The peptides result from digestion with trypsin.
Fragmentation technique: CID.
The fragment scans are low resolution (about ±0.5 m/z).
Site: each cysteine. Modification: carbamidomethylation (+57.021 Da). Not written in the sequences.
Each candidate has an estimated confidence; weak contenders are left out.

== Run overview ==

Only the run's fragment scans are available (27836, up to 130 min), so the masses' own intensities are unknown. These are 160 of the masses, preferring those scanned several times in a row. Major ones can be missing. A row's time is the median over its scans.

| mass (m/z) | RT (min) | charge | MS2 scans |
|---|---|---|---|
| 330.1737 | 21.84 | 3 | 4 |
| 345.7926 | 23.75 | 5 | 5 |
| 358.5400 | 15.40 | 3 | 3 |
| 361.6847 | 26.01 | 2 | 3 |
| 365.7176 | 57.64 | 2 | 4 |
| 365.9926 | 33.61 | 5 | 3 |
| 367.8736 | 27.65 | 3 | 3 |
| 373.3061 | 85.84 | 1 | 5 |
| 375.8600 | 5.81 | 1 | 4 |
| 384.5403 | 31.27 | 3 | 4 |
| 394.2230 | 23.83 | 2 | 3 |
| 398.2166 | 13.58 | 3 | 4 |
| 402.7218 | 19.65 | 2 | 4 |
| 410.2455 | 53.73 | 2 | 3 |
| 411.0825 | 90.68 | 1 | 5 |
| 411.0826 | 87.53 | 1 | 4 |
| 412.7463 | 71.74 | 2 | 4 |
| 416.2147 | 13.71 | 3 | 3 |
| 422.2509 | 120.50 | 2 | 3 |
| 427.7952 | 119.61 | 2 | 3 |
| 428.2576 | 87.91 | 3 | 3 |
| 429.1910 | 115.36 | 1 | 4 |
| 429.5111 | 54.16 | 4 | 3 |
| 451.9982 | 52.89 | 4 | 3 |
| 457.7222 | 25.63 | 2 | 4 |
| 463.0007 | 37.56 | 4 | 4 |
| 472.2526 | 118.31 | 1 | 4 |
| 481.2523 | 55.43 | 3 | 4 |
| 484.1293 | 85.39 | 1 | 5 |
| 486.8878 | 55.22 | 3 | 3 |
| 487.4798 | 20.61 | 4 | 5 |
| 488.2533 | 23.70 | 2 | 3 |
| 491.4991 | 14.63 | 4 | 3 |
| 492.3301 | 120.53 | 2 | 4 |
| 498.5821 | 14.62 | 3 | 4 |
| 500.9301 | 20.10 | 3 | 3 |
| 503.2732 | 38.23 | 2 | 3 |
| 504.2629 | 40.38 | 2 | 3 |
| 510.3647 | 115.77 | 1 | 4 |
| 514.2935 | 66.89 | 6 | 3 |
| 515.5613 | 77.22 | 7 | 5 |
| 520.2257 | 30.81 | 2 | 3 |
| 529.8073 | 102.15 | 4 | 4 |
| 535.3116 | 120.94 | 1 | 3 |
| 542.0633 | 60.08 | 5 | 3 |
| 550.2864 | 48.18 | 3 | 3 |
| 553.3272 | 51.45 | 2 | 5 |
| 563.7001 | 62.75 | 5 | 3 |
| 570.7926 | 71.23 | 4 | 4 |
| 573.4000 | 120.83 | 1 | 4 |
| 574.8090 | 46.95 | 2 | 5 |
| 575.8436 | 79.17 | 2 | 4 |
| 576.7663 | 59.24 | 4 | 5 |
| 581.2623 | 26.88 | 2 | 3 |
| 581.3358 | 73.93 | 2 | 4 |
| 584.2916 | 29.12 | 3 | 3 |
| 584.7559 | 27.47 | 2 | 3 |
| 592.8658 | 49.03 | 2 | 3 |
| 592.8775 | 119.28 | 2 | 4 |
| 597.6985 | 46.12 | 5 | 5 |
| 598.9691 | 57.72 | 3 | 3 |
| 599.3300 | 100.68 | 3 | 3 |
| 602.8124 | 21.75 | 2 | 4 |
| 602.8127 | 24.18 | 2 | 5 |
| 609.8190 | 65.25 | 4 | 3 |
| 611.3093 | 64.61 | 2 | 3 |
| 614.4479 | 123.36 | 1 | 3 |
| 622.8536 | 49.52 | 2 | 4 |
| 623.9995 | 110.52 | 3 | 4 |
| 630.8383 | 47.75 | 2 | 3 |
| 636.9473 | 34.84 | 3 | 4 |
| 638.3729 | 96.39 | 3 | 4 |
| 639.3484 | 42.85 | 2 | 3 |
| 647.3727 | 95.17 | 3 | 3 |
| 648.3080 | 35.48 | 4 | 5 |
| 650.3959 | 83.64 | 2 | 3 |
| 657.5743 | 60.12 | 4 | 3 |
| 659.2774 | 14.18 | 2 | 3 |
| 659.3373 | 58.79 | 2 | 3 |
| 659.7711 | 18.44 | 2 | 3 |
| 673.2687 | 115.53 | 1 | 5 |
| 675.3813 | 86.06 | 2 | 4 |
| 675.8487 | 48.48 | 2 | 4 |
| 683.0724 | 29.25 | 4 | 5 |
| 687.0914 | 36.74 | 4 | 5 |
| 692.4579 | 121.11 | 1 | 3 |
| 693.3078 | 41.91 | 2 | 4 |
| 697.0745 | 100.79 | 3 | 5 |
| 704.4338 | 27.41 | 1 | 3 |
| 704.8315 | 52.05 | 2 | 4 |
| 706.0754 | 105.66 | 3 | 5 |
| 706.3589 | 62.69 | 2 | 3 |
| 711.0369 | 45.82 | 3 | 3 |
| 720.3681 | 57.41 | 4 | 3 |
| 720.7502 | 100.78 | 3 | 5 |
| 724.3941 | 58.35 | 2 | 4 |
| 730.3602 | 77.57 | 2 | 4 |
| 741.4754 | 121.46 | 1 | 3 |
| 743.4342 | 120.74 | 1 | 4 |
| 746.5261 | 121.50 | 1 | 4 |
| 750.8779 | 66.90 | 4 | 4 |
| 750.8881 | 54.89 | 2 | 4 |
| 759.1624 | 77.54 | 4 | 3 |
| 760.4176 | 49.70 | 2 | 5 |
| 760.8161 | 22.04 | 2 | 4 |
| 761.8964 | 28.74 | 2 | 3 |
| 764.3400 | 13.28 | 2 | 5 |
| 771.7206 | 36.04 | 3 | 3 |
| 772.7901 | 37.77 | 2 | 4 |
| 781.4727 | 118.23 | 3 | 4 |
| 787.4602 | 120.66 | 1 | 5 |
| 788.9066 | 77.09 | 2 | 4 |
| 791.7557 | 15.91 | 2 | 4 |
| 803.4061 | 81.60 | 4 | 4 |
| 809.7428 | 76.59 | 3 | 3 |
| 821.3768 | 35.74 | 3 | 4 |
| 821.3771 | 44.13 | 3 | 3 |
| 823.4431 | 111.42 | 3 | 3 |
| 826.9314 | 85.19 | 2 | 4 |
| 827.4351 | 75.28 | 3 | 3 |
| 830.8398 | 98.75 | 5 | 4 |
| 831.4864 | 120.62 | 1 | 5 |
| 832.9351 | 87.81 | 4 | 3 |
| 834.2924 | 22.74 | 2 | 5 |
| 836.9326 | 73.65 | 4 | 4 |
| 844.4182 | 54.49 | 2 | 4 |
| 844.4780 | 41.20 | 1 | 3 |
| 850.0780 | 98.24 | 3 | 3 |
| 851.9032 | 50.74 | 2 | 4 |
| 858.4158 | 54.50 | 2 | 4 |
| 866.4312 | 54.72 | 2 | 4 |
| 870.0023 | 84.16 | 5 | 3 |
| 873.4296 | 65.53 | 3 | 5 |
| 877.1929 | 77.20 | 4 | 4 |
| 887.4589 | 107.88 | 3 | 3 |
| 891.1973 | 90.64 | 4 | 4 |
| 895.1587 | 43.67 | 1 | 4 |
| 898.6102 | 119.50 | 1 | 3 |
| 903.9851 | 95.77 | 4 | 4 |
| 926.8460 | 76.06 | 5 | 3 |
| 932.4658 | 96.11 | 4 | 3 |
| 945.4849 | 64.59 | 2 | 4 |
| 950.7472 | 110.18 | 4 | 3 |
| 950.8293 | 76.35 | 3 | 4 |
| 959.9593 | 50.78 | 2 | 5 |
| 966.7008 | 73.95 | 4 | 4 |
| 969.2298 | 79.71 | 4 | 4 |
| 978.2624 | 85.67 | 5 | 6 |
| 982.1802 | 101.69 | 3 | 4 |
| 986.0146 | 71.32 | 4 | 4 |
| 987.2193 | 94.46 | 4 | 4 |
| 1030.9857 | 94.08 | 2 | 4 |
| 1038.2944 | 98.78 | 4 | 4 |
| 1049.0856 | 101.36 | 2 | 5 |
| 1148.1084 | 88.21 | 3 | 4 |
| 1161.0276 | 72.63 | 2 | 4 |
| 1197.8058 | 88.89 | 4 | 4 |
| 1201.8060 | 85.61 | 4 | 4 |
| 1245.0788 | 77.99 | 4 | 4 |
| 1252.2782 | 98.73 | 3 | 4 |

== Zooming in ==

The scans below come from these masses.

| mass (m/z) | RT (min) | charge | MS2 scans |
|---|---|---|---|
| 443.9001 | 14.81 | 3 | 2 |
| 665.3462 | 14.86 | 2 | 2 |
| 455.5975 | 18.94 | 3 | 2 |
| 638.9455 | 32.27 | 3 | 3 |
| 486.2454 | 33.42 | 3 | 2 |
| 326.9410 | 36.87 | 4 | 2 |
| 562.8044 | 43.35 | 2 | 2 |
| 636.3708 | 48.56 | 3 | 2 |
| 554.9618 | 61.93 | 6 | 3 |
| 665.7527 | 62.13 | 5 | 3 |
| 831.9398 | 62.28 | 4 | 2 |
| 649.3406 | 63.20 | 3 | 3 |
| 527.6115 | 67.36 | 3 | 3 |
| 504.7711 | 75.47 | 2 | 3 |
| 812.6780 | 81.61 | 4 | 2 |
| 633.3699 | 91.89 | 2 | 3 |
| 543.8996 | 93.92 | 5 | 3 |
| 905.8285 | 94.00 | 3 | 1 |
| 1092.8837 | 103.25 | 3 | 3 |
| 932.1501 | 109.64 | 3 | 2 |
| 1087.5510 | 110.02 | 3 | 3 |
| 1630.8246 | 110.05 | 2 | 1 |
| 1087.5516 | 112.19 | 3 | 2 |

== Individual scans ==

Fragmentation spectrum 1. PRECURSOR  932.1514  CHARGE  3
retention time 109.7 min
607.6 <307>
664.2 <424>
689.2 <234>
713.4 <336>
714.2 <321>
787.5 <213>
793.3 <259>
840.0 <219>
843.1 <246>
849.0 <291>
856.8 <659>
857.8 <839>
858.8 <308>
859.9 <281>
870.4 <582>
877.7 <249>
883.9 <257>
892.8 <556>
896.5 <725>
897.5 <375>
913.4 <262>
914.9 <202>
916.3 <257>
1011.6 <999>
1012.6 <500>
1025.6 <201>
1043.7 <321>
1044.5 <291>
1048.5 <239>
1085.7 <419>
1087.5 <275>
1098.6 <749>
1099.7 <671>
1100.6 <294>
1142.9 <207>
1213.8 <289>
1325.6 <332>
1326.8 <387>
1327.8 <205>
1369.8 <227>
ID: ALAQQTTETVGLIVGDVSDPFFGAMVK (confidence 90%)
Interpreted peaks: 896.5 -> y8, 1011.6 -> y9, 1098.6 -> y10, 1369.8 -> y13, 1043.7 -> b10, 1213.8 -> b12, 1326.8 -> b13, 664.2 -> b13²⁺, 713.4 -> b14²⁺, 849.0 -> b17²⁺, 892.8 -> b18²⁺, 1025.6 -> b10-H2O, 897.5 -> y8+i, 1012.6 -> y9+i, 1327.8 -> b13+i

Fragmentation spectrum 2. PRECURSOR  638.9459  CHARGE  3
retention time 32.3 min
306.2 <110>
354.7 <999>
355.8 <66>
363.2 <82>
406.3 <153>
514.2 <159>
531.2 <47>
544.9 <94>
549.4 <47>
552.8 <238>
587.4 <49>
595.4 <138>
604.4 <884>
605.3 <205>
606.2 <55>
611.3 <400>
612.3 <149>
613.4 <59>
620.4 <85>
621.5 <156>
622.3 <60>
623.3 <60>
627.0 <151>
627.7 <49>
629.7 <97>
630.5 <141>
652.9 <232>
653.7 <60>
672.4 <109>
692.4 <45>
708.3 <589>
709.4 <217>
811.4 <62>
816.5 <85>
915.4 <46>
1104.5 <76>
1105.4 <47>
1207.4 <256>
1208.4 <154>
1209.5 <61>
ID: MHVQEYGSDCPPPNQR (confidence 60%)
Interpreted peaks: 514.2 -> y4, 611.3 -> y5, 306.2 -> y5²⁺, 708.3 -> y6, 354.7 -> y6²⁺, 1207.4 -> b10, 604.4 -> b10²⁺, 652.9 -> b11²⁺, 915.4 -> b8-NH3, 692.4 -> b12-H2O²⁺, 595.4 -> b10-H2O²⁺ or y15³⁺, 612.3 -> y5+i, 709.4 -> y6+i, 1208.4 -> b10+i

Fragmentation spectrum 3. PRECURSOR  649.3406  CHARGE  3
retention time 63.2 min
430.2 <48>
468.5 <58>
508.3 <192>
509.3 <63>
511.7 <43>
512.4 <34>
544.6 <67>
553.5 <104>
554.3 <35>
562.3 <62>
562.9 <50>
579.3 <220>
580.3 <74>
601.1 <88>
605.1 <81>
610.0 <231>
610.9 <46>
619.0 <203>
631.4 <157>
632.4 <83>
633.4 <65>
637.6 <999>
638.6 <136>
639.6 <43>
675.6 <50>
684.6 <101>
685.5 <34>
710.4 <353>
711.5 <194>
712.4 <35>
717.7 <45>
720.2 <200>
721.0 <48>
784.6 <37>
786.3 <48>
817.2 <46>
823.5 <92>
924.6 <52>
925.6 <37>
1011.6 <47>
ID: LESHLQNLSTLMAPTYK (confidence 99%)
Interpreted peaks: 508.3 -> y4, 579.3 -> y5, 710.4 -> y6, 823.5 -> y7, 924.6 -> y8, 1011.6 -> y9, 468.5 -> b8²⁺, 619.0 -> b11²⁺, 684.6 -> b12²⁺, 720.2 -> b13²⁺, 553.5 -> b10-H2O²⁺, 610.0 -> b11-H2O²⁺, 509.3 -> y4+i, 711.5 -> y6+i, 925.6 -> y8+i

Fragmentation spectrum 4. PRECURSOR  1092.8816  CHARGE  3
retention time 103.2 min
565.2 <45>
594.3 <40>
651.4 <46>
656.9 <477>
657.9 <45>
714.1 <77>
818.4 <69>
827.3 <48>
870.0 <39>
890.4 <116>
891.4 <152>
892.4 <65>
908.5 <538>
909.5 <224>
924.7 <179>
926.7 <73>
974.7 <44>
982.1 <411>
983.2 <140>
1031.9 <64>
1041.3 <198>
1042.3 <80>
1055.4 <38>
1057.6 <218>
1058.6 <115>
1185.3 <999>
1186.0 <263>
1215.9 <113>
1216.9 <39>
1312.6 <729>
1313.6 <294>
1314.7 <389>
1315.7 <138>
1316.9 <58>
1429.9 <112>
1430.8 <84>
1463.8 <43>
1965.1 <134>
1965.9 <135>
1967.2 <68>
ID: LIAGPAANSLPPIVDPDPLIPCDLM[+15.9949]DGRDAF (confidence 90%)
Interpreted peaks: 565.2 -> y5, 827.3 -> y7, 1055.4 -> y9, 1312.6 -> y11, 656.9 -> y11²⁺, 818.4 -> y14²⁺, 924.7 -> y16²⁺, 982.1 -> y17²⁺, 1185.3 -> y21²⁺, 594.3 -> b7, 908.5 -> b10, 1215.9 -> b13, 1314.7 -> b14, 1429.9 -> b15, 870.0 -> b18²⁺, 926.7 -> b19²⁺, 1965.1 -> b20, 890.4 -> b10-H2O, 891.4 -> b10-NH3, 892.4 -> b10-NH3+i, 909.5 -> b10+i, 1313.6 -> y11+i, 1315.7 -> b14+i, 1430.8 -> b15+i, 1965.9 -> b20+i

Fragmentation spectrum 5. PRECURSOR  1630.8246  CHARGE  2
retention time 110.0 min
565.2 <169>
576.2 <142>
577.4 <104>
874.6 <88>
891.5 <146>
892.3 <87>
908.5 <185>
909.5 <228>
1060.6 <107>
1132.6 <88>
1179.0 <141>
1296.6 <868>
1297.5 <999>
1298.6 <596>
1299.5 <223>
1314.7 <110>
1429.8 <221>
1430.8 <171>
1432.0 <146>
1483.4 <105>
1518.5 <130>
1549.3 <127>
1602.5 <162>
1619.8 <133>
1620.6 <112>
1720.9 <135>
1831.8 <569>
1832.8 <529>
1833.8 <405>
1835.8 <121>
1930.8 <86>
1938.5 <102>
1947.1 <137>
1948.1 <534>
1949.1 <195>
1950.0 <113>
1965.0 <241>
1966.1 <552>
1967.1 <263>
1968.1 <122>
Relative to scan 4, this peptide measures about 15.99 Da lighter. The peaks in common include that scan's b10, b14, b15, b20 and y5. Shifted by that mass: scan 4's y11 to 1296.6.
ID: LIAGPAANSLPPIVDPDPLIPCDLMDGRDAF (confidence 60%)
Interpreted peaks: 565.2 -> y5, 1296.6 -> y11, 1619.8 -> y14, 1831.8 -> y16, 908.5 -> b10, 1314.7 -> b14, 1429.8 -> b15, 1965.0 -> b20, 576.2 -> b7-H2O, 891.5 -> b10-NH3, 1720.9 -> b18-H2O, 1947.1 -> b20-H2O, 1948.1 -> b20-NH3, 892.3 -> b10-NH3+i, 1430.8 -> b15+i, 1620.6 -> y14+i, 1832.8 -> y16+i, 1949.1 -> b20-NH3+i

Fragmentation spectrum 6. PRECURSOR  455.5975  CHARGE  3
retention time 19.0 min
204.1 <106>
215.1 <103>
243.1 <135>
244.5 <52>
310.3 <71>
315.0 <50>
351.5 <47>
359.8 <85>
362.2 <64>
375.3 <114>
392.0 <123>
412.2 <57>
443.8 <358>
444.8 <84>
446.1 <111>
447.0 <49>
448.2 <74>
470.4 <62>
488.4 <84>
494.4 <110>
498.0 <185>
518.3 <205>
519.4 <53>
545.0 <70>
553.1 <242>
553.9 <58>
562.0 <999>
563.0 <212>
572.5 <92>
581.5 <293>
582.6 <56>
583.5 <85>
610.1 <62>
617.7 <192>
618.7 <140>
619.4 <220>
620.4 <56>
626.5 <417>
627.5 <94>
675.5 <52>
ID: IEKVIYTGKEGK (confidence 99%)
Interpreted peaks: 204.1 -> y2, 518.3 -> y5, 619.4 -> y6, 310.3 -> y6²⁺, 392.0 -> y7²⁺, 448.2 -> y8²⁺, 498.0 -> y9²⁺, 562.0 -> y10²⁺, 626.5 -> y11²⁺, 243.1 -> b2, 470.4 -> b4, 583.5 -> b5, 581.5 -> b10²⁺, 610.1 -> b11²⁺, 443.8 -> b8-H2O²⁺, 572.5 -> b10-H2O²⁺, 215.1 -> a2, 519.4 -> y5+i, 620.4 -> y6+i

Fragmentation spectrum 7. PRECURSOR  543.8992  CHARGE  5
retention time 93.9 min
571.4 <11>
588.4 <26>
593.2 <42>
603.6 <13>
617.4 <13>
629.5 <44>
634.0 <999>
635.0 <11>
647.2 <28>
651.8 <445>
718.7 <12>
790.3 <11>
ID: IAYSKDFETLKVDFLSKLPEMLK (confidence 60%)
Interpreted peaks: 588.4 -> y15³⁺

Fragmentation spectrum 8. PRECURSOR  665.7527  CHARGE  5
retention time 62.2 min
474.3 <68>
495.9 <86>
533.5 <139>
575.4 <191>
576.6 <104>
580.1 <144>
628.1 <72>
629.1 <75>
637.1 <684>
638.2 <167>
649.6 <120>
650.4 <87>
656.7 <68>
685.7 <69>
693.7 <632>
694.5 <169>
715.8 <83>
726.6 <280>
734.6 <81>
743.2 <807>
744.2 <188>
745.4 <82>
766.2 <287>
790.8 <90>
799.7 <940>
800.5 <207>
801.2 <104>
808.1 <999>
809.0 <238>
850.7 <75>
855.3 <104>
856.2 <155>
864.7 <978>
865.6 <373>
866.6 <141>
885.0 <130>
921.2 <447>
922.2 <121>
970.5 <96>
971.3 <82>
ID: HKAEYTPHVDTGDYIIVLNADKVAVTGNKR (confidence 90%)
Interpreted peaks: 474.3 -> y4, 575.4 -> y5, 580.1 -> y11²⁺, 637.1 -> y12²⁺, 693.7 -> y13²⁺, 743.2 -> y14²⁺, 799.7 -> y15²⁺, 533.5 -> y15³⁺, 856.2 -> y16²⁺, 629.1 -> b5, 726.6 -> b13²⁺, 808.1 -> b14²⁺, 864.7 -> b15²⁺, 921.2 -> b16²⁺, 970.5 -> b17²⁺ or b27³⁺

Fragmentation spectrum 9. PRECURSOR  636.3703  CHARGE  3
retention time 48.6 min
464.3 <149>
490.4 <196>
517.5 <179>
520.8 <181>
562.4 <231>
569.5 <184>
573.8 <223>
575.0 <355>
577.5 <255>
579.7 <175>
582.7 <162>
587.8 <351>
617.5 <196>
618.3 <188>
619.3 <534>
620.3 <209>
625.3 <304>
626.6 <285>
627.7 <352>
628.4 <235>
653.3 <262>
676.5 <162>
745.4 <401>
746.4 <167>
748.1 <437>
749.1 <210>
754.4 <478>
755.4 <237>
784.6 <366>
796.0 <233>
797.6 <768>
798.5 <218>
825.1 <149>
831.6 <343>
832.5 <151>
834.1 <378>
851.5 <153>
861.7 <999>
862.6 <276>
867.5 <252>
ID: GKKVSQALDILTYTNKK (confidence 99%)
Interpreted peaks: 490.4 -> y4, 653.3 -> y5, 754.4 -> y6, 867.5 -> y7, 748.1 -> y13²⁺, 797.6 -> y14²⁺, 861.7 -> y15²⁺, 575.0 -> y15³⁺, 628.4 -> b6, 464.3 -> b9²⁺, 520.8 -> b10²⁺, 577.5 -> b11²⁺, 587.8 -> b16³⁺, 755.4 -> y6+i

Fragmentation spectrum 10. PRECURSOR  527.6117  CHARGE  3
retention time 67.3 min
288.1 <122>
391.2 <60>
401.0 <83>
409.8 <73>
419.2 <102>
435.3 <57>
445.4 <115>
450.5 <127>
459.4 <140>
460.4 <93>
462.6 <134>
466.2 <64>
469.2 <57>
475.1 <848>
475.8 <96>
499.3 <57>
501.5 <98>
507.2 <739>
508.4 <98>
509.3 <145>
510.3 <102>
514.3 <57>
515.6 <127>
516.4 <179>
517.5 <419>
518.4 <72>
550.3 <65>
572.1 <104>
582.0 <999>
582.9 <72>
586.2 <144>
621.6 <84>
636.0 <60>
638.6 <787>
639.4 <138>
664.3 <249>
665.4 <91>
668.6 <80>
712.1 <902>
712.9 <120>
ID: GTFLENRVNDFLR (confidence 99%)
Interpreted peaks: 435.3 -> y3, 550.3 -> y4, 664.3 -> y5, 517.5 -> y8²⁺, 582.0 -> y9²⁺, 638.6 -> y10²⁺, 712.1 -> y11²⁺, 475.1 -> y11³⁺, 419.2 -> b4, 409.8 -> b7²⁺, 459.4 -> b8²⁺, 516.4 -> b9²⁺, 391.2 -> a4, 288.1 -> y2 or b3-H2O, 665.4 -> y5+i

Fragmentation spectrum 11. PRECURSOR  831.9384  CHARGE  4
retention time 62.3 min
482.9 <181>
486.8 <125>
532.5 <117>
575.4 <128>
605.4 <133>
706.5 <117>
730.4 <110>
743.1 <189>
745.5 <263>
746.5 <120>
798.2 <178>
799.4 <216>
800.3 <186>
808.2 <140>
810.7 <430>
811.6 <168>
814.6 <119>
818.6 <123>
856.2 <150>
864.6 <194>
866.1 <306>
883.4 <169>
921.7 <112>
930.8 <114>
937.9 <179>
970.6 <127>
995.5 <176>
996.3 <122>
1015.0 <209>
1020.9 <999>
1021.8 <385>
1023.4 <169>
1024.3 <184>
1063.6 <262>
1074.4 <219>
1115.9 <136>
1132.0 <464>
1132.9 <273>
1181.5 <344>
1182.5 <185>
The same neutral mass as scan 8, in a different charge state and at about the same time. Shared peaks include that scan's b14²⁺, b15²⁺, y5, y14²⁺ and y16²⁺.
ID: HKAEYTPHVDTGDYIIVLNADKVAVTGNKR (confidence 99%)
Interpreted peaks: 575.4 -> y5, 745.5 -> y7, 486.8 -> y9²⁺, 743.1 -> y14²⁺, 856.2 -> y16²⁺, 937.9 -> y17²⁺, 995.5 -> y18²⁺, 1074.4 -> y20²⁺, 1132.0 -> y21²⁺, 1181.5 -> y22²⁺, 866.1 -> y24³⁺, 1020.9 -> y28³⁺, 730.4 -> b6, 482.9 -> b8²⁺, 1063.6 -> b9, 532.5 -> b9²⁺, 808.2 -> b14²⁺, 864.6 -> b15²⁺, 970.6 -> b17²⁺, 799.4 -> y15²⁺ or a7, 746.5 -> y7+i

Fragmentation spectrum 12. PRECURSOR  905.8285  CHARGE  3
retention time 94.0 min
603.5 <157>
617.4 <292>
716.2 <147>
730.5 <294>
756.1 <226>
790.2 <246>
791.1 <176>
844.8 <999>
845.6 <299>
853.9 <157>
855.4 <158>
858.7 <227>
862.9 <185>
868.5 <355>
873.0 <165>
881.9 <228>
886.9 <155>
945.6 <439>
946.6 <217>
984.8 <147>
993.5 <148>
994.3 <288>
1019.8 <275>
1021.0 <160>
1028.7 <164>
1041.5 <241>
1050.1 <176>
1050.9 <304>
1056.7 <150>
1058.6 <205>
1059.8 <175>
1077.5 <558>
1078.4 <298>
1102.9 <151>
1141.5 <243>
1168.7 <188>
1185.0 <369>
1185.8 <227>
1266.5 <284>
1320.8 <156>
ID: IAYSKDFETLKVDFLSKLPEMLK (confidence 99%)
Interpreted peaks: 617.4 -> y5, 730.5 -> y6, 858.7 -> y7, 945.6 -> y8, 1058.6 -> y9, 603.5 -> y10²⁺, 1320.8 -> y11, 881.9 -> y15²⁺, 1019.8 -> y17²⁺, 1077.5 -> y18²⁺, 1141.5 -> y19²⁺, 1185.0 -> y20²⁺, 1266.5 -> y21²⁺, 844.8 -> y21³⁺, 868.5 -> y22³⁺, 1168.7 -> b10, 756.1 -> b13²⁺, 993.5 -> b17²⁺, 1050.1 -> b18²⁺, 984.8 -> b17-H2O²⁺, 946.6 -> y8+i, 1059.8 -> y9+i

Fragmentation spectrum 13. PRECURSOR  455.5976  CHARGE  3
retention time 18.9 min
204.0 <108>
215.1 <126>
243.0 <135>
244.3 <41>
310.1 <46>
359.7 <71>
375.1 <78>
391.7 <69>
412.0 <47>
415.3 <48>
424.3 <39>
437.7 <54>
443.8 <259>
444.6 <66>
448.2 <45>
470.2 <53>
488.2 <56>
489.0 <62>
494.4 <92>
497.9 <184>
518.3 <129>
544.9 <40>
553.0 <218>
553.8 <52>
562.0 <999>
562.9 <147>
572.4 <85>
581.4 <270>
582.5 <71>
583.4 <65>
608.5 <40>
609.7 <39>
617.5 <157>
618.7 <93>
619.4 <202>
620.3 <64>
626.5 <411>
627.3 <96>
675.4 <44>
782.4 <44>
Same precursor as scan 6 and at about the same time. Recurring here: that scan's y5, y6, y6²⁺, y7²⁺, y8²⁺, y9²⁺, y10²⁺ and y11²⁺.
ID: IEKVIYTGKEGK (confidence 99%)
Interpreted peaks: 204.0 -> y2, 518.3 -> y5, 619.4 -> y6, 310.1 -> y6²⁺, 782.4 -> y7, 391.7 -> y7²⁺, 448.2 -> y8²⁺, 497.9 -> y9²⁺, 562.0 -> y10²⁺, 626.5 -> y11²⁺, 243.0 -> b2, 470.2 -> b4, 424.3 -> b7²⁺, 581.4 -> b10²⁺, 609.7 -> b11²⁺, 553.0 -> y10-H2O²⁺, 617.5 -> y11-H2O²⁺, 443.8 -> b8-H2O²⁺, 572.4 -> b10-H2O²⁺, 215.1 -> a2, 620.3 -> y6+i

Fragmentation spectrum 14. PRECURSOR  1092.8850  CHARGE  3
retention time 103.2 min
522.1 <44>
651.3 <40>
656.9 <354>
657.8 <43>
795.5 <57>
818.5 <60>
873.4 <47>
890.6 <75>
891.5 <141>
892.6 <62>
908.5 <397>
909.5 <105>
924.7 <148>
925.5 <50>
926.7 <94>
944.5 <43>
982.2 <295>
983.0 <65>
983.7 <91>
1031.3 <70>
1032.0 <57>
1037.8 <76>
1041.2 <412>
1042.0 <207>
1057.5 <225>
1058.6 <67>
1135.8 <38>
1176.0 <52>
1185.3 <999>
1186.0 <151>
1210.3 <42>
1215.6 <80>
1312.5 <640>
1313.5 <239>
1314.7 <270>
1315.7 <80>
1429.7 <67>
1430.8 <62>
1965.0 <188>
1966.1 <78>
Same precursor as scan 4 and at about the same time. The peaks in common include scan 4's b19²⁺, b20, y11, y11²⁺, y14²⁺, y16²⁺, y17²⁺ and y21²⁺.
ID: LIAGPAANSLPPIVDPDPLIPCDLM[+15.9949]DGRDAF (confidence 60%)
Interpreted peaks: 1312.5 -> y11, 656.9 -> y11²⁺, 818.5 -> y14²⁺, 924.7 -> y16²⁺, 982.2 -> y17²⁺, 1185.3 -> y21²⁺, 795.5 -> b9, 908.5 -> b10, 1215.6 -> b13, 1314.7 -> b14, 1429.7 -> b15, 926.7 -> b19²⁺, 1965.0 -> b20, 1176.0 -> y21-H2O²⁺, 890.6 -> b10-H2O, 891.5 -> b10-NH3, 892.6 -> b10-NH3+i, 909.5 -> b10+i, 1313.5 -> y11+i, 1315.7 -> b14+i, 1430.8 -> b15+i, 1966.1 -> b20+i

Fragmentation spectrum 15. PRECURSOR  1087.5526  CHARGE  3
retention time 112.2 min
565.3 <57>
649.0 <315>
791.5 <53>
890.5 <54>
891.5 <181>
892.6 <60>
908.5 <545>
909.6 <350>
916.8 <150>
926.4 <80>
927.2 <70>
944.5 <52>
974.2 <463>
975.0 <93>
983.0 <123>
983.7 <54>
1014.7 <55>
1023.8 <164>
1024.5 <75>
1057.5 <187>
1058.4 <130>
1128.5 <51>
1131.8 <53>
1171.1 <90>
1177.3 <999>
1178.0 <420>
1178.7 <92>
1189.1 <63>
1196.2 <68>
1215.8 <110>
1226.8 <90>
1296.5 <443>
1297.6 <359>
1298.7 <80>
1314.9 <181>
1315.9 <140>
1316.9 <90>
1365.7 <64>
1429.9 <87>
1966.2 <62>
Against scan 4, the neutral mass is about 15.99 Da lighter. Shared peaks include scan 4's b10, b13, b14, b15, b19²⁺ and y5. Shifted by that mass, divided by the ion's charge: that scan's y11 to 1296.5, y11²⁺ to 649.0, y16²⁺ to 916.8, y17²⁺ to 974.2, y21²⁺ to 1177.3.
ID: LIAGPAANSLPPIVDPDPLIPCDLMDGRDAF (confidence 60%)
Interpreted peaks: 565.3 -> y5, 1296.5 -> y11, 649.0 -> y11²⁺, 916.8 -> y16²⁺, 974.2 -> y17²⁺, 1023.8 -> y18²⁺, 1128.5 -> y20²⁺, 1177.3 -> y21²⁺, 908.5 -> b10, 1215.8 -> b13, 1314.9 -> b14, 1429.9 -> b15, 926.4 -> b19²⁺, 983.0 -> b20²⁺, 1014.7 -> y18-H2O²⁺, 890.5 -> b10-H2O, 891.5 -> b10-NH3, 892.6 -> b10-NH3+i, 909.6 -> b10+i, 1297.6 -> y11+i, 1315.9 -> b14+i

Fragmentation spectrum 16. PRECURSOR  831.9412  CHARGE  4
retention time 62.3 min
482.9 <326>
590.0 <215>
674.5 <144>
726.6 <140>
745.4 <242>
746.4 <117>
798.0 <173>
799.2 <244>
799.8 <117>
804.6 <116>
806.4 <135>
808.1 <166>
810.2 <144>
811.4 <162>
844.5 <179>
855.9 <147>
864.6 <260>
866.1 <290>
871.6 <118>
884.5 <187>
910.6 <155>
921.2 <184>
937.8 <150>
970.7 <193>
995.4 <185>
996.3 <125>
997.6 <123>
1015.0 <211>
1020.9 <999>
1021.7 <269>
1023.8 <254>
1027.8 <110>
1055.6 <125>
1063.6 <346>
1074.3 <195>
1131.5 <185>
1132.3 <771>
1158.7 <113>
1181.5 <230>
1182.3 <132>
The same neutral mass as scan 8, in a different charge state and at about the same time. Shared peaks include that scan's b13²⁺, b14²⁺, b15²⁺, b16²⁺ and y15²⁺.
ID: HKAEYTPHVDTGDYIIVLNADKVAVTGNKR (confidence 99%)
Interpreted peaks: 674.5 -> y6, 745.4 -> y7, 844.5 -> y8, 1158.7 -> y11, 799.8 -> y15²⁺, 937.8 -> y17²⁺, 995.4 -> y18²⁺, 1023.8 -> y19²⁺, 1074.3 -> y20²⁺, 1131.5 -> y21²⁺, 1181.5 -> y22²⁺, 866.1 -> y24³⁺, 1020.9 -> y28³⁺, 482.9 -> b8²⁺, 1063.6 -> b9, 590.0 -> b10²⁺, 726.6 -> b13²⁺, 808.1 -> b14²⁺, 864.6 -> b15²⁺, 921.2 -> b16²⁺, 970.7 -> b17²⁺, 746.4 -> y7+i

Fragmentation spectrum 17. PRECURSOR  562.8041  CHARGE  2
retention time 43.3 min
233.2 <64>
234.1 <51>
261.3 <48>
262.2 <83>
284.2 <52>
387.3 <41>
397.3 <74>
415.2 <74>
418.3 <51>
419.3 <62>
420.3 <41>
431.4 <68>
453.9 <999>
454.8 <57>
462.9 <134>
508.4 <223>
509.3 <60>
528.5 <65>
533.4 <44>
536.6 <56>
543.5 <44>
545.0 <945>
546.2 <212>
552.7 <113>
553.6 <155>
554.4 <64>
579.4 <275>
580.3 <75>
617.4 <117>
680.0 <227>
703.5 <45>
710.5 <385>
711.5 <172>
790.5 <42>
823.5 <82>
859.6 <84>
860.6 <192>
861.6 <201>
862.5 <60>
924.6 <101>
Relative to scan 3, this peptide measures about 821.41 Da lighter. The peaks in common include scan 3's y4, y5, y6, y7 and y8.
ID: LSTLMAPTYK (confidence 99%)
Interpreted peaks: 508.4 -> y4, 579.4 -> y5, 710.5 -> y6, 823.5 -> y7, 924.6 -> y8, 462.9 -> y8²⁺, 415.2 -> b4, 546.2 -> b5, 617.4 -> b6, 453.9 -> y8-H2O²⁺, 284.2 -> b3-H2O, 397.3 -> b4-H2O, 528.5 -> b5-H2O, 387.3 -> a4, 553.6 -> p-H2O²⁺, 509.3 -> y4+i, 580.3 -> y5+i, 711.5 -> y6+i

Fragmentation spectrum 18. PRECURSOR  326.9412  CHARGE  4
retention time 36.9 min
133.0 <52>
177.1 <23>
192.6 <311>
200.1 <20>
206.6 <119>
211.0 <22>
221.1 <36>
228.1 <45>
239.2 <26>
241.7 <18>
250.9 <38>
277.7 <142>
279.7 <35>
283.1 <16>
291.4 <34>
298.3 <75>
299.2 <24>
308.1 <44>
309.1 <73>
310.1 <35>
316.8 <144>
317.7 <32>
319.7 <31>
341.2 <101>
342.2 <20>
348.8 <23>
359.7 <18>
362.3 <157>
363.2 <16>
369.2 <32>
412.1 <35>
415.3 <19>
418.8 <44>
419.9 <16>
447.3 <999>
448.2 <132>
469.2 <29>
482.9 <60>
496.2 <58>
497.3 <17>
ID: ARIAGINIPDHK (confidence 99%)
Interpreted peaks: 496.2 -> y4, 362.3 -> y6²⁺, 418.8 -> y7²⁺, 447.3 -> y8²⁺, 482.9 -> y9²⁺, 228.1 -> b2, 341.2 -> b3, 206.6 -> b4²⁺, 469.2 -> b5, 497.3 -> y4+i

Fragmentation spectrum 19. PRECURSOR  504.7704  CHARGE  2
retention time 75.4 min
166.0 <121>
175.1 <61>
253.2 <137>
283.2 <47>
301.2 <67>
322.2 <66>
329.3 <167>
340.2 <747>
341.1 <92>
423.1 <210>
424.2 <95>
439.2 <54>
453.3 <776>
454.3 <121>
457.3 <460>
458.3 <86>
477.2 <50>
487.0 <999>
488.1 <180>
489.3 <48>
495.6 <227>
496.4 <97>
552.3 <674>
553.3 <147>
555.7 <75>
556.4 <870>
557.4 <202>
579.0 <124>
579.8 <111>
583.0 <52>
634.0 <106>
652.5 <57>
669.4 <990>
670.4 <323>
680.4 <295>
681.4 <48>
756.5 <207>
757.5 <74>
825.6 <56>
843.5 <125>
ID: SGAIQVLSSF (confidence 99%)
Interpreted peaks: 166.0 -> y1, 253.2 -> y2, 340.2 -> y3, 453.3 -> y4, 552.3 -> y5, 680.4 -> y6, 329.3 -> b4, 457.3 -> b5, 556.4 -> b6, 669.4 -> b7, 756.5 -> b8, 843.5 -> b9, 322.2 -> y3-H2O, 439.2 -> b5-H2O, 652.5 -> b7-NH3, 825.6 -> b9-H2O, 301.2 -> a4, 454.3 -> y4+i, 458.3 -> b5+i, 553.3 -> y5+i, 557.4 -> b6+i, 670.4 -> b7+i, 681.4 -> y6+i, 757.5 -> b8+i

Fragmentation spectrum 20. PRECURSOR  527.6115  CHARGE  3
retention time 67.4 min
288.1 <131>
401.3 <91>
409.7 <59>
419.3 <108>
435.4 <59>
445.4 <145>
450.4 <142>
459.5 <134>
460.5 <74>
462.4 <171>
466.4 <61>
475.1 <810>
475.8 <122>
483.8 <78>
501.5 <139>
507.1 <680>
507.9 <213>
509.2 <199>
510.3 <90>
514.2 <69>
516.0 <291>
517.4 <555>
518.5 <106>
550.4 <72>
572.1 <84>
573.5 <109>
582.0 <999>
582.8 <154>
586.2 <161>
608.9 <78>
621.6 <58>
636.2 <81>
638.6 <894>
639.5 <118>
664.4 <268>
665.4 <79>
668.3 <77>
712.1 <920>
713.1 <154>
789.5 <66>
The same precursor as scan 10 and at about the same time. Recurring here: scan 10's y3, y4, y5, y8²⁺, y9²⁺, y10²⁺, y11²⁺ and y11³⁺.
ID: GTFLENRVNDFLR (confidence 99%)
Interpreted peaks: 288.1 -> y2, 435.4 -> y3, 550.4 -> y4, 664.4 -> y5, 517.4 -> y8²⁺, 582.0 -> y9²⁺, 638.6 -> y10²⁺, 712.1 -> y11²⁺, 475.1 -> y11³⁺, 419.3 -> b4, 409.7 -> b7²⁺, 459.5 -> b8²⁺, 450.4 -> b8-H2O²⁺, 665.4 -> y5+i

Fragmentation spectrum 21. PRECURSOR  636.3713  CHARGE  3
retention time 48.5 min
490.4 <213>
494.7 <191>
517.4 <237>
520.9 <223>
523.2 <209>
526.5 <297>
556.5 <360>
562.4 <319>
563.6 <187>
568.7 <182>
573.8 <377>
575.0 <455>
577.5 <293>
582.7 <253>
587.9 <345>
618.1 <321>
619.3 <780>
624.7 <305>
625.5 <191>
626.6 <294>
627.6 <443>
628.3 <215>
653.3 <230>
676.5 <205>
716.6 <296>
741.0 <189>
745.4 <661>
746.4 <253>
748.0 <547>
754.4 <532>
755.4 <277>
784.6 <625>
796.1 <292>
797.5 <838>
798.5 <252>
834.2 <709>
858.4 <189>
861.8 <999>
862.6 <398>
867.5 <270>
Same precursor as scan 9 and at about the same time. Shared peaks include that scan's y4, y5, y6, y7, y13²⁺, y14²⁺, y15²⁺ and y15³⁺.
ID: GKKVSQALDILTYTNKK (confidence 99%)
Interpreted peaks: 490.4 -> y4, 653.3 -> y5, 754.4 -> y6, 867.5 -> y7, 748.0 -> y13²⁺, 797.5 -> y14²⁺, 861.8 -> y15²⁺, 575.0 -> y15³⁺, 520.9 -> b10²⁺, 577.5 -> b11²⁺, 587.9 -> b16³⁺, 628.3 -> b6 or b12²⁺, 755.4 -> y6+i

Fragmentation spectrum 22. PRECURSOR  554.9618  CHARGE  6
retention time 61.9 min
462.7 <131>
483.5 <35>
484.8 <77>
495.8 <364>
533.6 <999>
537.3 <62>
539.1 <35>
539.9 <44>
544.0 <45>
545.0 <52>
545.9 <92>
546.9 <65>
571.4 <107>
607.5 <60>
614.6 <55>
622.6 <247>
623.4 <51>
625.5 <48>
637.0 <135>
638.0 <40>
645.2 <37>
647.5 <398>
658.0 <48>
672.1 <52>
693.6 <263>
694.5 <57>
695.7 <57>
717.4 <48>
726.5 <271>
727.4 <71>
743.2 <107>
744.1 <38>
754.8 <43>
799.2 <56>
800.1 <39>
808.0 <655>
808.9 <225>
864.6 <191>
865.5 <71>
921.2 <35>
The same neutral mass as scan 8, in a different charge state and at about the same time. The peaks in common include scan 8's b13²⁺, b14²⁺, b15²⁺, y12²⁺, y13²⁺, y14²⁺ and y15³⁺.
ID: HKAEYTPHVDTGDYIIVLNADKVAVTGNKR (confidence 90%)
Interpreted peaks: 637.0 -> y12²⁺, 693.6 -> y13²⁺, 743.2 -> y14²⁺, 533.6 -> y15³⁺, 726.5 -> b13²⁺, 808.0 -> b14²⁺, 864.6 -> b15²⁺, 647.5 -> b17³⁺

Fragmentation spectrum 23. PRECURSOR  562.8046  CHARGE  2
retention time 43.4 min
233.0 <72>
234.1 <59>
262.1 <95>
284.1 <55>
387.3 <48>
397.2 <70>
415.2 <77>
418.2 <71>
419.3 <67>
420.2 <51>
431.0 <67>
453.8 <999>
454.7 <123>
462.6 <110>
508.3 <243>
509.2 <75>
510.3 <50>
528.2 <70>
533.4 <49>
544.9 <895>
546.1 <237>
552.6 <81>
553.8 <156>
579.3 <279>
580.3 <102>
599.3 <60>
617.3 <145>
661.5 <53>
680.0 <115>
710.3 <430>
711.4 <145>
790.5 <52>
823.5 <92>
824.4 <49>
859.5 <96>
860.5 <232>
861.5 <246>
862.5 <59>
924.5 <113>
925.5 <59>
The same precursor as scan 17 and at about the same time. Shared peaks include that scan's b4, b6, y4, y5, y6, y7 and y8.
ID: LSTLMAPTYK (confidence 99%)
Interpreted peaks: 508.3 -> y4, 579.3 -> y5, 710.3 -> y6, 823.5 -> y7, 924.5 -> y8, 415.2 -> b4, 617.3 -> b6, 453.8 -> y8-H2O²⁺, 284.1 -> b3-H2O, 397.2 -> b4-H2O, 528.2 -> b5-H2O, 599.3 -> b6-H2O, 387.3 -> a4, 553.8 -> p-H2O²⁺, 509.2 -> y4+i, 580.3 -> y5+i, 711.4 -> y6+i, 824.4 -> y7+i, 925.5 -> y8+i

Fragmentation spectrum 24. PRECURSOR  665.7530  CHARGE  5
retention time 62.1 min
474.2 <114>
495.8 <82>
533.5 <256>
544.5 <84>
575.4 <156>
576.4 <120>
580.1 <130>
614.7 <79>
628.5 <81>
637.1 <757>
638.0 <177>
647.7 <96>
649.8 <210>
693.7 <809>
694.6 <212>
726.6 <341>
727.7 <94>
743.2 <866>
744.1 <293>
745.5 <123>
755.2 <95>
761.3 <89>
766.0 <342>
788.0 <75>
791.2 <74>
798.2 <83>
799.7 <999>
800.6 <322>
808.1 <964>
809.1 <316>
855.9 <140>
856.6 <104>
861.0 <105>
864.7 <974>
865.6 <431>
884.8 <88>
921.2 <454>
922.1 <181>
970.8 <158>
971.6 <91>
Same neutral mass as scan 22, at another charge and at about the same time. Shared peaks include scan 22's b13²⁺, b14²⁺, b15²⁺, b17³⁺, y12²⁺, y13²⁺, y14²⁺ and y15³⁺.
ID: HKAEYTPHVDTGDYIIVLNADKVAVTGNKR (confidence 99%)
Interpreted peaks: 474.2 -> y4, 575.4 -> y5, 745.5 -> y7, 544.5 -> y10²⁺, 580.1 -> y11²⁺, 637.1 -> y12²⁺, 693.7 -> y13²⁺, 743.2 -> y14²⁺, 799.7 -> y15²⁺, 533.5 -> y15³⁺, 788.0 -> y22³⁺, 726.6 -> b13²⁺, 808.1 -> b14²⁺, 864.7 -> b15²⁺, 921.2 -> b16²⁺, 614.7 -> b16³⁺, 970.8 -> b17²⁺, 647.7 -> b17³⁺, 861.0 -> b23³⁺, 884.8 -> b24³⁺

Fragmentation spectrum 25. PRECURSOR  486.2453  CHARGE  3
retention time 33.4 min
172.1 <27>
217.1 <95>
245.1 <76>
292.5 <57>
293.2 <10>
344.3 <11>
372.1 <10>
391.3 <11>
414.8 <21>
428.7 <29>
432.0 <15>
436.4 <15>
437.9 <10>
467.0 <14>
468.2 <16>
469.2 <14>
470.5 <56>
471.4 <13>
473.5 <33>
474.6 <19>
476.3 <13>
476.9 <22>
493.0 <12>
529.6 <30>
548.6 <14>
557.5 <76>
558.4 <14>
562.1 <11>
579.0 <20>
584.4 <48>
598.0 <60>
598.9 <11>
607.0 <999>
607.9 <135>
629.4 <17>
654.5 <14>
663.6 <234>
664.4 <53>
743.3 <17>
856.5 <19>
ID: MLVELHTQSQDR (confidence 99%)
Interpreted peaks: 557.5 -> y9²⁺, 607.0 -> y10²⁺, 663.6 -> y11²⁺, 245.1 -> b2, 476.9 -> b8²⁺, 584.4 -> b10²⁺, 598.0 -> y10-H2O²⁺, 217.1 -> a2

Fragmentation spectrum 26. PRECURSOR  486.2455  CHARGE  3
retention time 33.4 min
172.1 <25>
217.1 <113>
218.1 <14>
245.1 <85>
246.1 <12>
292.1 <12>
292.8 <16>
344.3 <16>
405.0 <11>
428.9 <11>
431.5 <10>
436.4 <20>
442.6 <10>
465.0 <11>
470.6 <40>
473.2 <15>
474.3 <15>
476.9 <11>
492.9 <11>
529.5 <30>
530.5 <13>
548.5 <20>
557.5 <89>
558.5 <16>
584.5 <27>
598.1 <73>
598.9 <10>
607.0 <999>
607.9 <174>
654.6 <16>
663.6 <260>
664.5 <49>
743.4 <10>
The same precursor as scan 25 and at about the same time. The peaks in common include scan 25's b2, b10²⁺, y9²⁺, y10²⁺ and y11²⁺.
ID: MLVELHTQSQDR (confidence 99%)
Interpreted peaks: 436.4 -> y7²⁺, 557.5 -> y9²⁺, 607.0 -> y10²⁺, 663.6 -> y11²⁺, 245.1 -> b2, 584.5 -> b10²⁺, 548.5 -> y9-H2O²⁺, 217.1 -> a2

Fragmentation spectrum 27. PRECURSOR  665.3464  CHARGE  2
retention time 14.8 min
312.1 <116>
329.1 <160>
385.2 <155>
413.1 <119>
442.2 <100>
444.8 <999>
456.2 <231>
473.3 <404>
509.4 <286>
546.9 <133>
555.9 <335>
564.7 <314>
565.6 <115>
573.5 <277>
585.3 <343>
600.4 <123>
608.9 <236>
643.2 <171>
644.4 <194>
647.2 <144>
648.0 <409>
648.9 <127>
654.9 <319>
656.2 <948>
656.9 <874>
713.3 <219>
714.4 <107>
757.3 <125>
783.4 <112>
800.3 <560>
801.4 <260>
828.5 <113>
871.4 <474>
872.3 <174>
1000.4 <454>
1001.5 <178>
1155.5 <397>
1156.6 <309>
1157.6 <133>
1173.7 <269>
ID: LAQEASQEAARR (confidence 99%)
Interpreted peaks: 473.3 -> y4, 444.8 -> y8²⁺, 509.4 -> y9²⁺, 573.5 -> y10²⁺, 608.9 -> y11²⁺, 442.2 -> b4, 600.4 -> b6, 1155.5 -> b11, 385.2 -> y3-NH3, 456.2 -> y4-NH3, 713.3 -> y6-NH3, 656.2 -> p-H2O²⁺, 714.4 -> y6-NH3+i, 1156.6 -> b11+i

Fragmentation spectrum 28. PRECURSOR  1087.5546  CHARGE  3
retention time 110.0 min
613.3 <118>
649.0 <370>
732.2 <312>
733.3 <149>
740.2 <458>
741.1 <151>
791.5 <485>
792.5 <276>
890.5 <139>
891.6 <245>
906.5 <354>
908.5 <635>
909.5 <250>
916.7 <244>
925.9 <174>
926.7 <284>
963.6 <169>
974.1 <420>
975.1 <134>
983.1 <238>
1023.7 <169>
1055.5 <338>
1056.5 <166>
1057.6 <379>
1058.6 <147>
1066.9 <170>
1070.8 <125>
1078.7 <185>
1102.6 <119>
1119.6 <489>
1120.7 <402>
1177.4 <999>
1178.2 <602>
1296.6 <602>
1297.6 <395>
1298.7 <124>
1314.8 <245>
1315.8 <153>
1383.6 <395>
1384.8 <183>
Against scan 4, the neutral mass is about 15.98 Da lighter. The peaks in common include scan 4's b10, b14 and b19²⁺. Moved by the same mass, divided by the ion's charge: that scan's y11 to 1296.6, y11²⁺ to 649.0, y16²⁺ to 916.7, y17²⁺ to 974.1, y21²⁺ to 1177.4.
ID: LIAGPAANSLPPIVDPDPLIPCDLMDGRDAF (confidence 60%)
Interpreted peaks: 1296.6 -> y11, 649.0 -> y11²⁺, 916.7 -> y16²⁺, 974.1 -> y17²⁺, 1023.7 -> y18²⁺, 1177.4 -> y21²⁺, 908.5 -> b10, 1102.6 -> b12, 1314.8 -> b14, 926.7 -> b19²⁺, 983.1 -> b20²⁺, 890.5 -> b10-H2O, 891.6 -> b10-NH3, 909.5 -> b10+i, 1297.6 -> y11+i, 1315.8 -> b14+i

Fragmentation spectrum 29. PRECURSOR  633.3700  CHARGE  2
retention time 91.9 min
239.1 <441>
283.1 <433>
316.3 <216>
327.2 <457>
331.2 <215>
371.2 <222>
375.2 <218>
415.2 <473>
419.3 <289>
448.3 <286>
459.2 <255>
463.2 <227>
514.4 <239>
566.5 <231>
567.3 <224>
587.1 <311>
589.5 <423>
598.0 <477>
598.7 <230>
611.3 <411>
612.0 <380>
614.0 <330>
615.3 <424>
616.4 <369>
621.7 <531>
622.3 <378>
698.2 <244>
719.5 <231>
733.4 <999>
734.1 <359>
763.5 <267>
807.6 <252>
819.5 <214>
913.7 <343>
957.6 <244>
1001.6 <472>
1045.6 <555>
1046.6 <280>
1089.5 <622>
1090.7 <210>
ID: not identified

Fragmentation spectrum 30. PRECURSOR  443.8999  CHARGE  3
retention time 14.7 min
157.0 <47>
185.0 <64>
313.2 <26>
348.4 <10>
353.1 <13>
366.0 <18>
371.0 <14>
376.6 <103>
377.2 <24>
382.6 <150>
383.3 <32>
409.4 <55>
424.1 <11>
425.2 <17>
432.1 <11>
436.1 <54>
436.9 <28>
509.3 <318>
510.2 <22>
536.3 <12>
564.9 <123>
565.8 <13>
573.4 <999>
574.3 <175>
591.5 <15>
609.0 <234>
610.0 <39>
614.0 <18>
The same neutral mass as scan 27, in a different charge state and at about the same time. Shared peaks include scan 27's y9²⁺, y10²⁺ and y11²⁺.
ID: LAQEASQEAARR (confidence 90%)
Interpreted peaks: 409.4 -> y7²⁺, 509.3 -> y9²⁺, 573.4 -> y10²⁺, 382.6 -> y10³⁺, 609.0 -> y11²⁺, 185.0 -> b2, 313.2 -> b3, 376.6 -> y10-H2O³⁺

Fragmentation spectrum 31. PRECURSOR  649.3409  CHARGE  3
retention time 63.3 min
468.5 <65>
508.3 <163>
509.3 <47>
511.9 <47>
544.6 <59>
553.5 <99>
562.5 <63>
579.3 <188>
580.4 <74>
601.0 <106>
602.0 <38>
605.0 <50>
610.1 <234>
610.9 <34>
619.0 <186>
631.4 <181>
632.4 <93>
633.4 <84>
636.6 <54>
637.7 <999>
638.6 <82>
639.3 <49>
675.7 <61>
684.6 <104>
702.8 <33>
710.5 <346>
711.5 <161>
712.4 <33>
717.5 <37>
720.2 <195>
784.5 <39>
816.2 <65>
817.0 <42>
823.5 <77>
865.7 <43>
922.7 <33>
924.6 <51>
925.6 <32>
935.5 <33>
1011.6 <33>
The same precursor as scan 3 and at about the same time. Recurring here: scan 3's b12²⁺, b13²⁺, y4, y5, y6, y7, y8 and y9.
ID: LESHLQNLSTLMAPTYK (confidence 90%)
Interpreted peaks: 508.3 -> y4, 579.3 -> y5, 710.5 -> y6, 823.5 -> y7, 924.6 -> y8, 1011.6 -> y9, 935.5 -> b8, 468.5 -> b8²⁺, 511.9 -> b9²⁺, 619.0 -> b11²⁺, 684.6 -> b12²⁺, 720.2 -> b13²⁺, 553.5 -> b10-H2O²⁺, 610.1 -> b11-H2O²⁺, 509.3 -> y4+i, 711.5 -> y6+i, 925.6 -> y8+i

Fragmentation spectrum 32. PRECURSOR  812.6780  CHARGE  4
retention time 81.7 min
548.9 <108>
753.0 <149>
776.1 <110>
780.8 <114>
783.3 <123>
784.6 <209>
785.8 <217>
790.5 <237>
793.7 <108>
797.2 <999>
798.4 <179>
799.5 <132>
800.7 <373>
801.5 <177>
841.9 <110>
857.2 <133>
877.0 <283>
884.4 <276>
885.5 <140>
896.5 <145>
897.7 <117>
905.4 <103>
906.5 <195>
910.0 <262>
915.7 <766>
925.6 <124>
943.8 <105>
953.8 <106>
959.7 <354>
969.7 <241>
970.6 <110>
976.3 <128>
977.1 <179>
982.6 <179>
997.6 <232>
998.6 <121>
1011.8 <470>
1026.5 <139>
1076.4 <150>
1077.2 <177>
ID: M[+15.9949]RTSQYLLSTLKETPADAEVISHQLMLR (confidence 99%)
Interpreted peaks: 797.2 -> y6, 884.4 -> y7, 997.6 -> y8, 790.5 -> y14²⁺, 905.4 -> y16²⁺, 969.7 -> y17²⁺, 783.3 -> b6, 784.6 -> b13²⁺, 1011.8 -> b18²⁺, 548.9 -> b9²⁺ or y9²⁺, 896.5 -> b7 or y16-H2O²⁺, 1076.4 -> b19²⁺ or y19²⁺, 885.5 -> y7+i, 998.6 -> y8+i

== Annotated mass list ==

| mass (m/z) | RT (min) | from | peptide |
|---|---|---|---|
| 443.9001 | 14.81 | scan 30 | LAQEASQEAARR |
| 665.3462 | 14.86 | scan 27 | LAQEASQEAARR |
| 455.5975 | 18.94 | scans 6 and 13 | IEKVIYTGKEGK |
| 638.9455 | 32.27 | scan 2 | MHVQEYGSDCPPPNQR (uncertain) |
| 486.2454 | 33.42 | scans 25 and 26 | MLVELHTQSQDR |
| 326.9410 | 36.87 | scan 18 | ARIAGINIPDHK |
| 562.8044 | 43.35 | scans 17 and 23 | LSTLMAPTYK |
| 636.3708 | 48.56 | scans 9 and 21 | GKKVSQALDILTYTNKK |
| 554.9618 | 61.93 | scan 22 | HKAEYTPHVDTGDYIIVLNADKVAVTGNKR |
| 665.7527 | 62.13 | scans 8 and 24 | HKAEYTPHVDTGDYIIVLNADKVAVTGNKR |
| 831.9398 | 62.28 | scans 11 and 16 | HKAEYTPHVDTGDYIIVLNADKVAVTGNKR |
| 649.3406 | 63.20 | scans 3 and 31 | LESHLQNLSTLMAPTYK |
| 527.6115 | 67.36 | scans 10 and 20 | GTFLENRVNDFLR |
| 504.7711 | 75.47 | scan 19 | SGAIQVLSSF |
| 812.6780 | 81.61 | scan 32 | M[+15.9949]RTSQYLLSTLKETPADAEVISHQLMLR |
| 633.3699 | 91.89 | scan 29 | unlabelled |
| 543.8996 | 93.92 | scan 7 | IAYSKDFETLKVDFLSKLPEMLK (uncertain) |
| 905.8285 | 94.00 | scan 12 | IAYSKDFETLKVDFLSKLPEMLK |
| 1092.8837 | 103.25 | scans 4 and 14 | LIAGPAANSLPPIVDPDPLIPCDLM[+15.9949]DGRDAF |
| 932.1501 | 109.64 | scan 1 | ALAQQTTETVGLIVGDVSDPFFGAMVK |
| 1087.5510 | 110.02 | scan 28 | LIAGPAANSLPPIVDPDPLIPCDLMDGRDAF (uncertain) |
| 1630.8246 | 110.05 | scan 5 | LIAGPAANSLPPIVDPDPLIPCDLMDGRDAF (uncertain) |
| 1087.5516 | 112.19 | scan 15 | LIAGPAANSLPPIVDPDPLIPCDLMDGRDAF (uncertain) |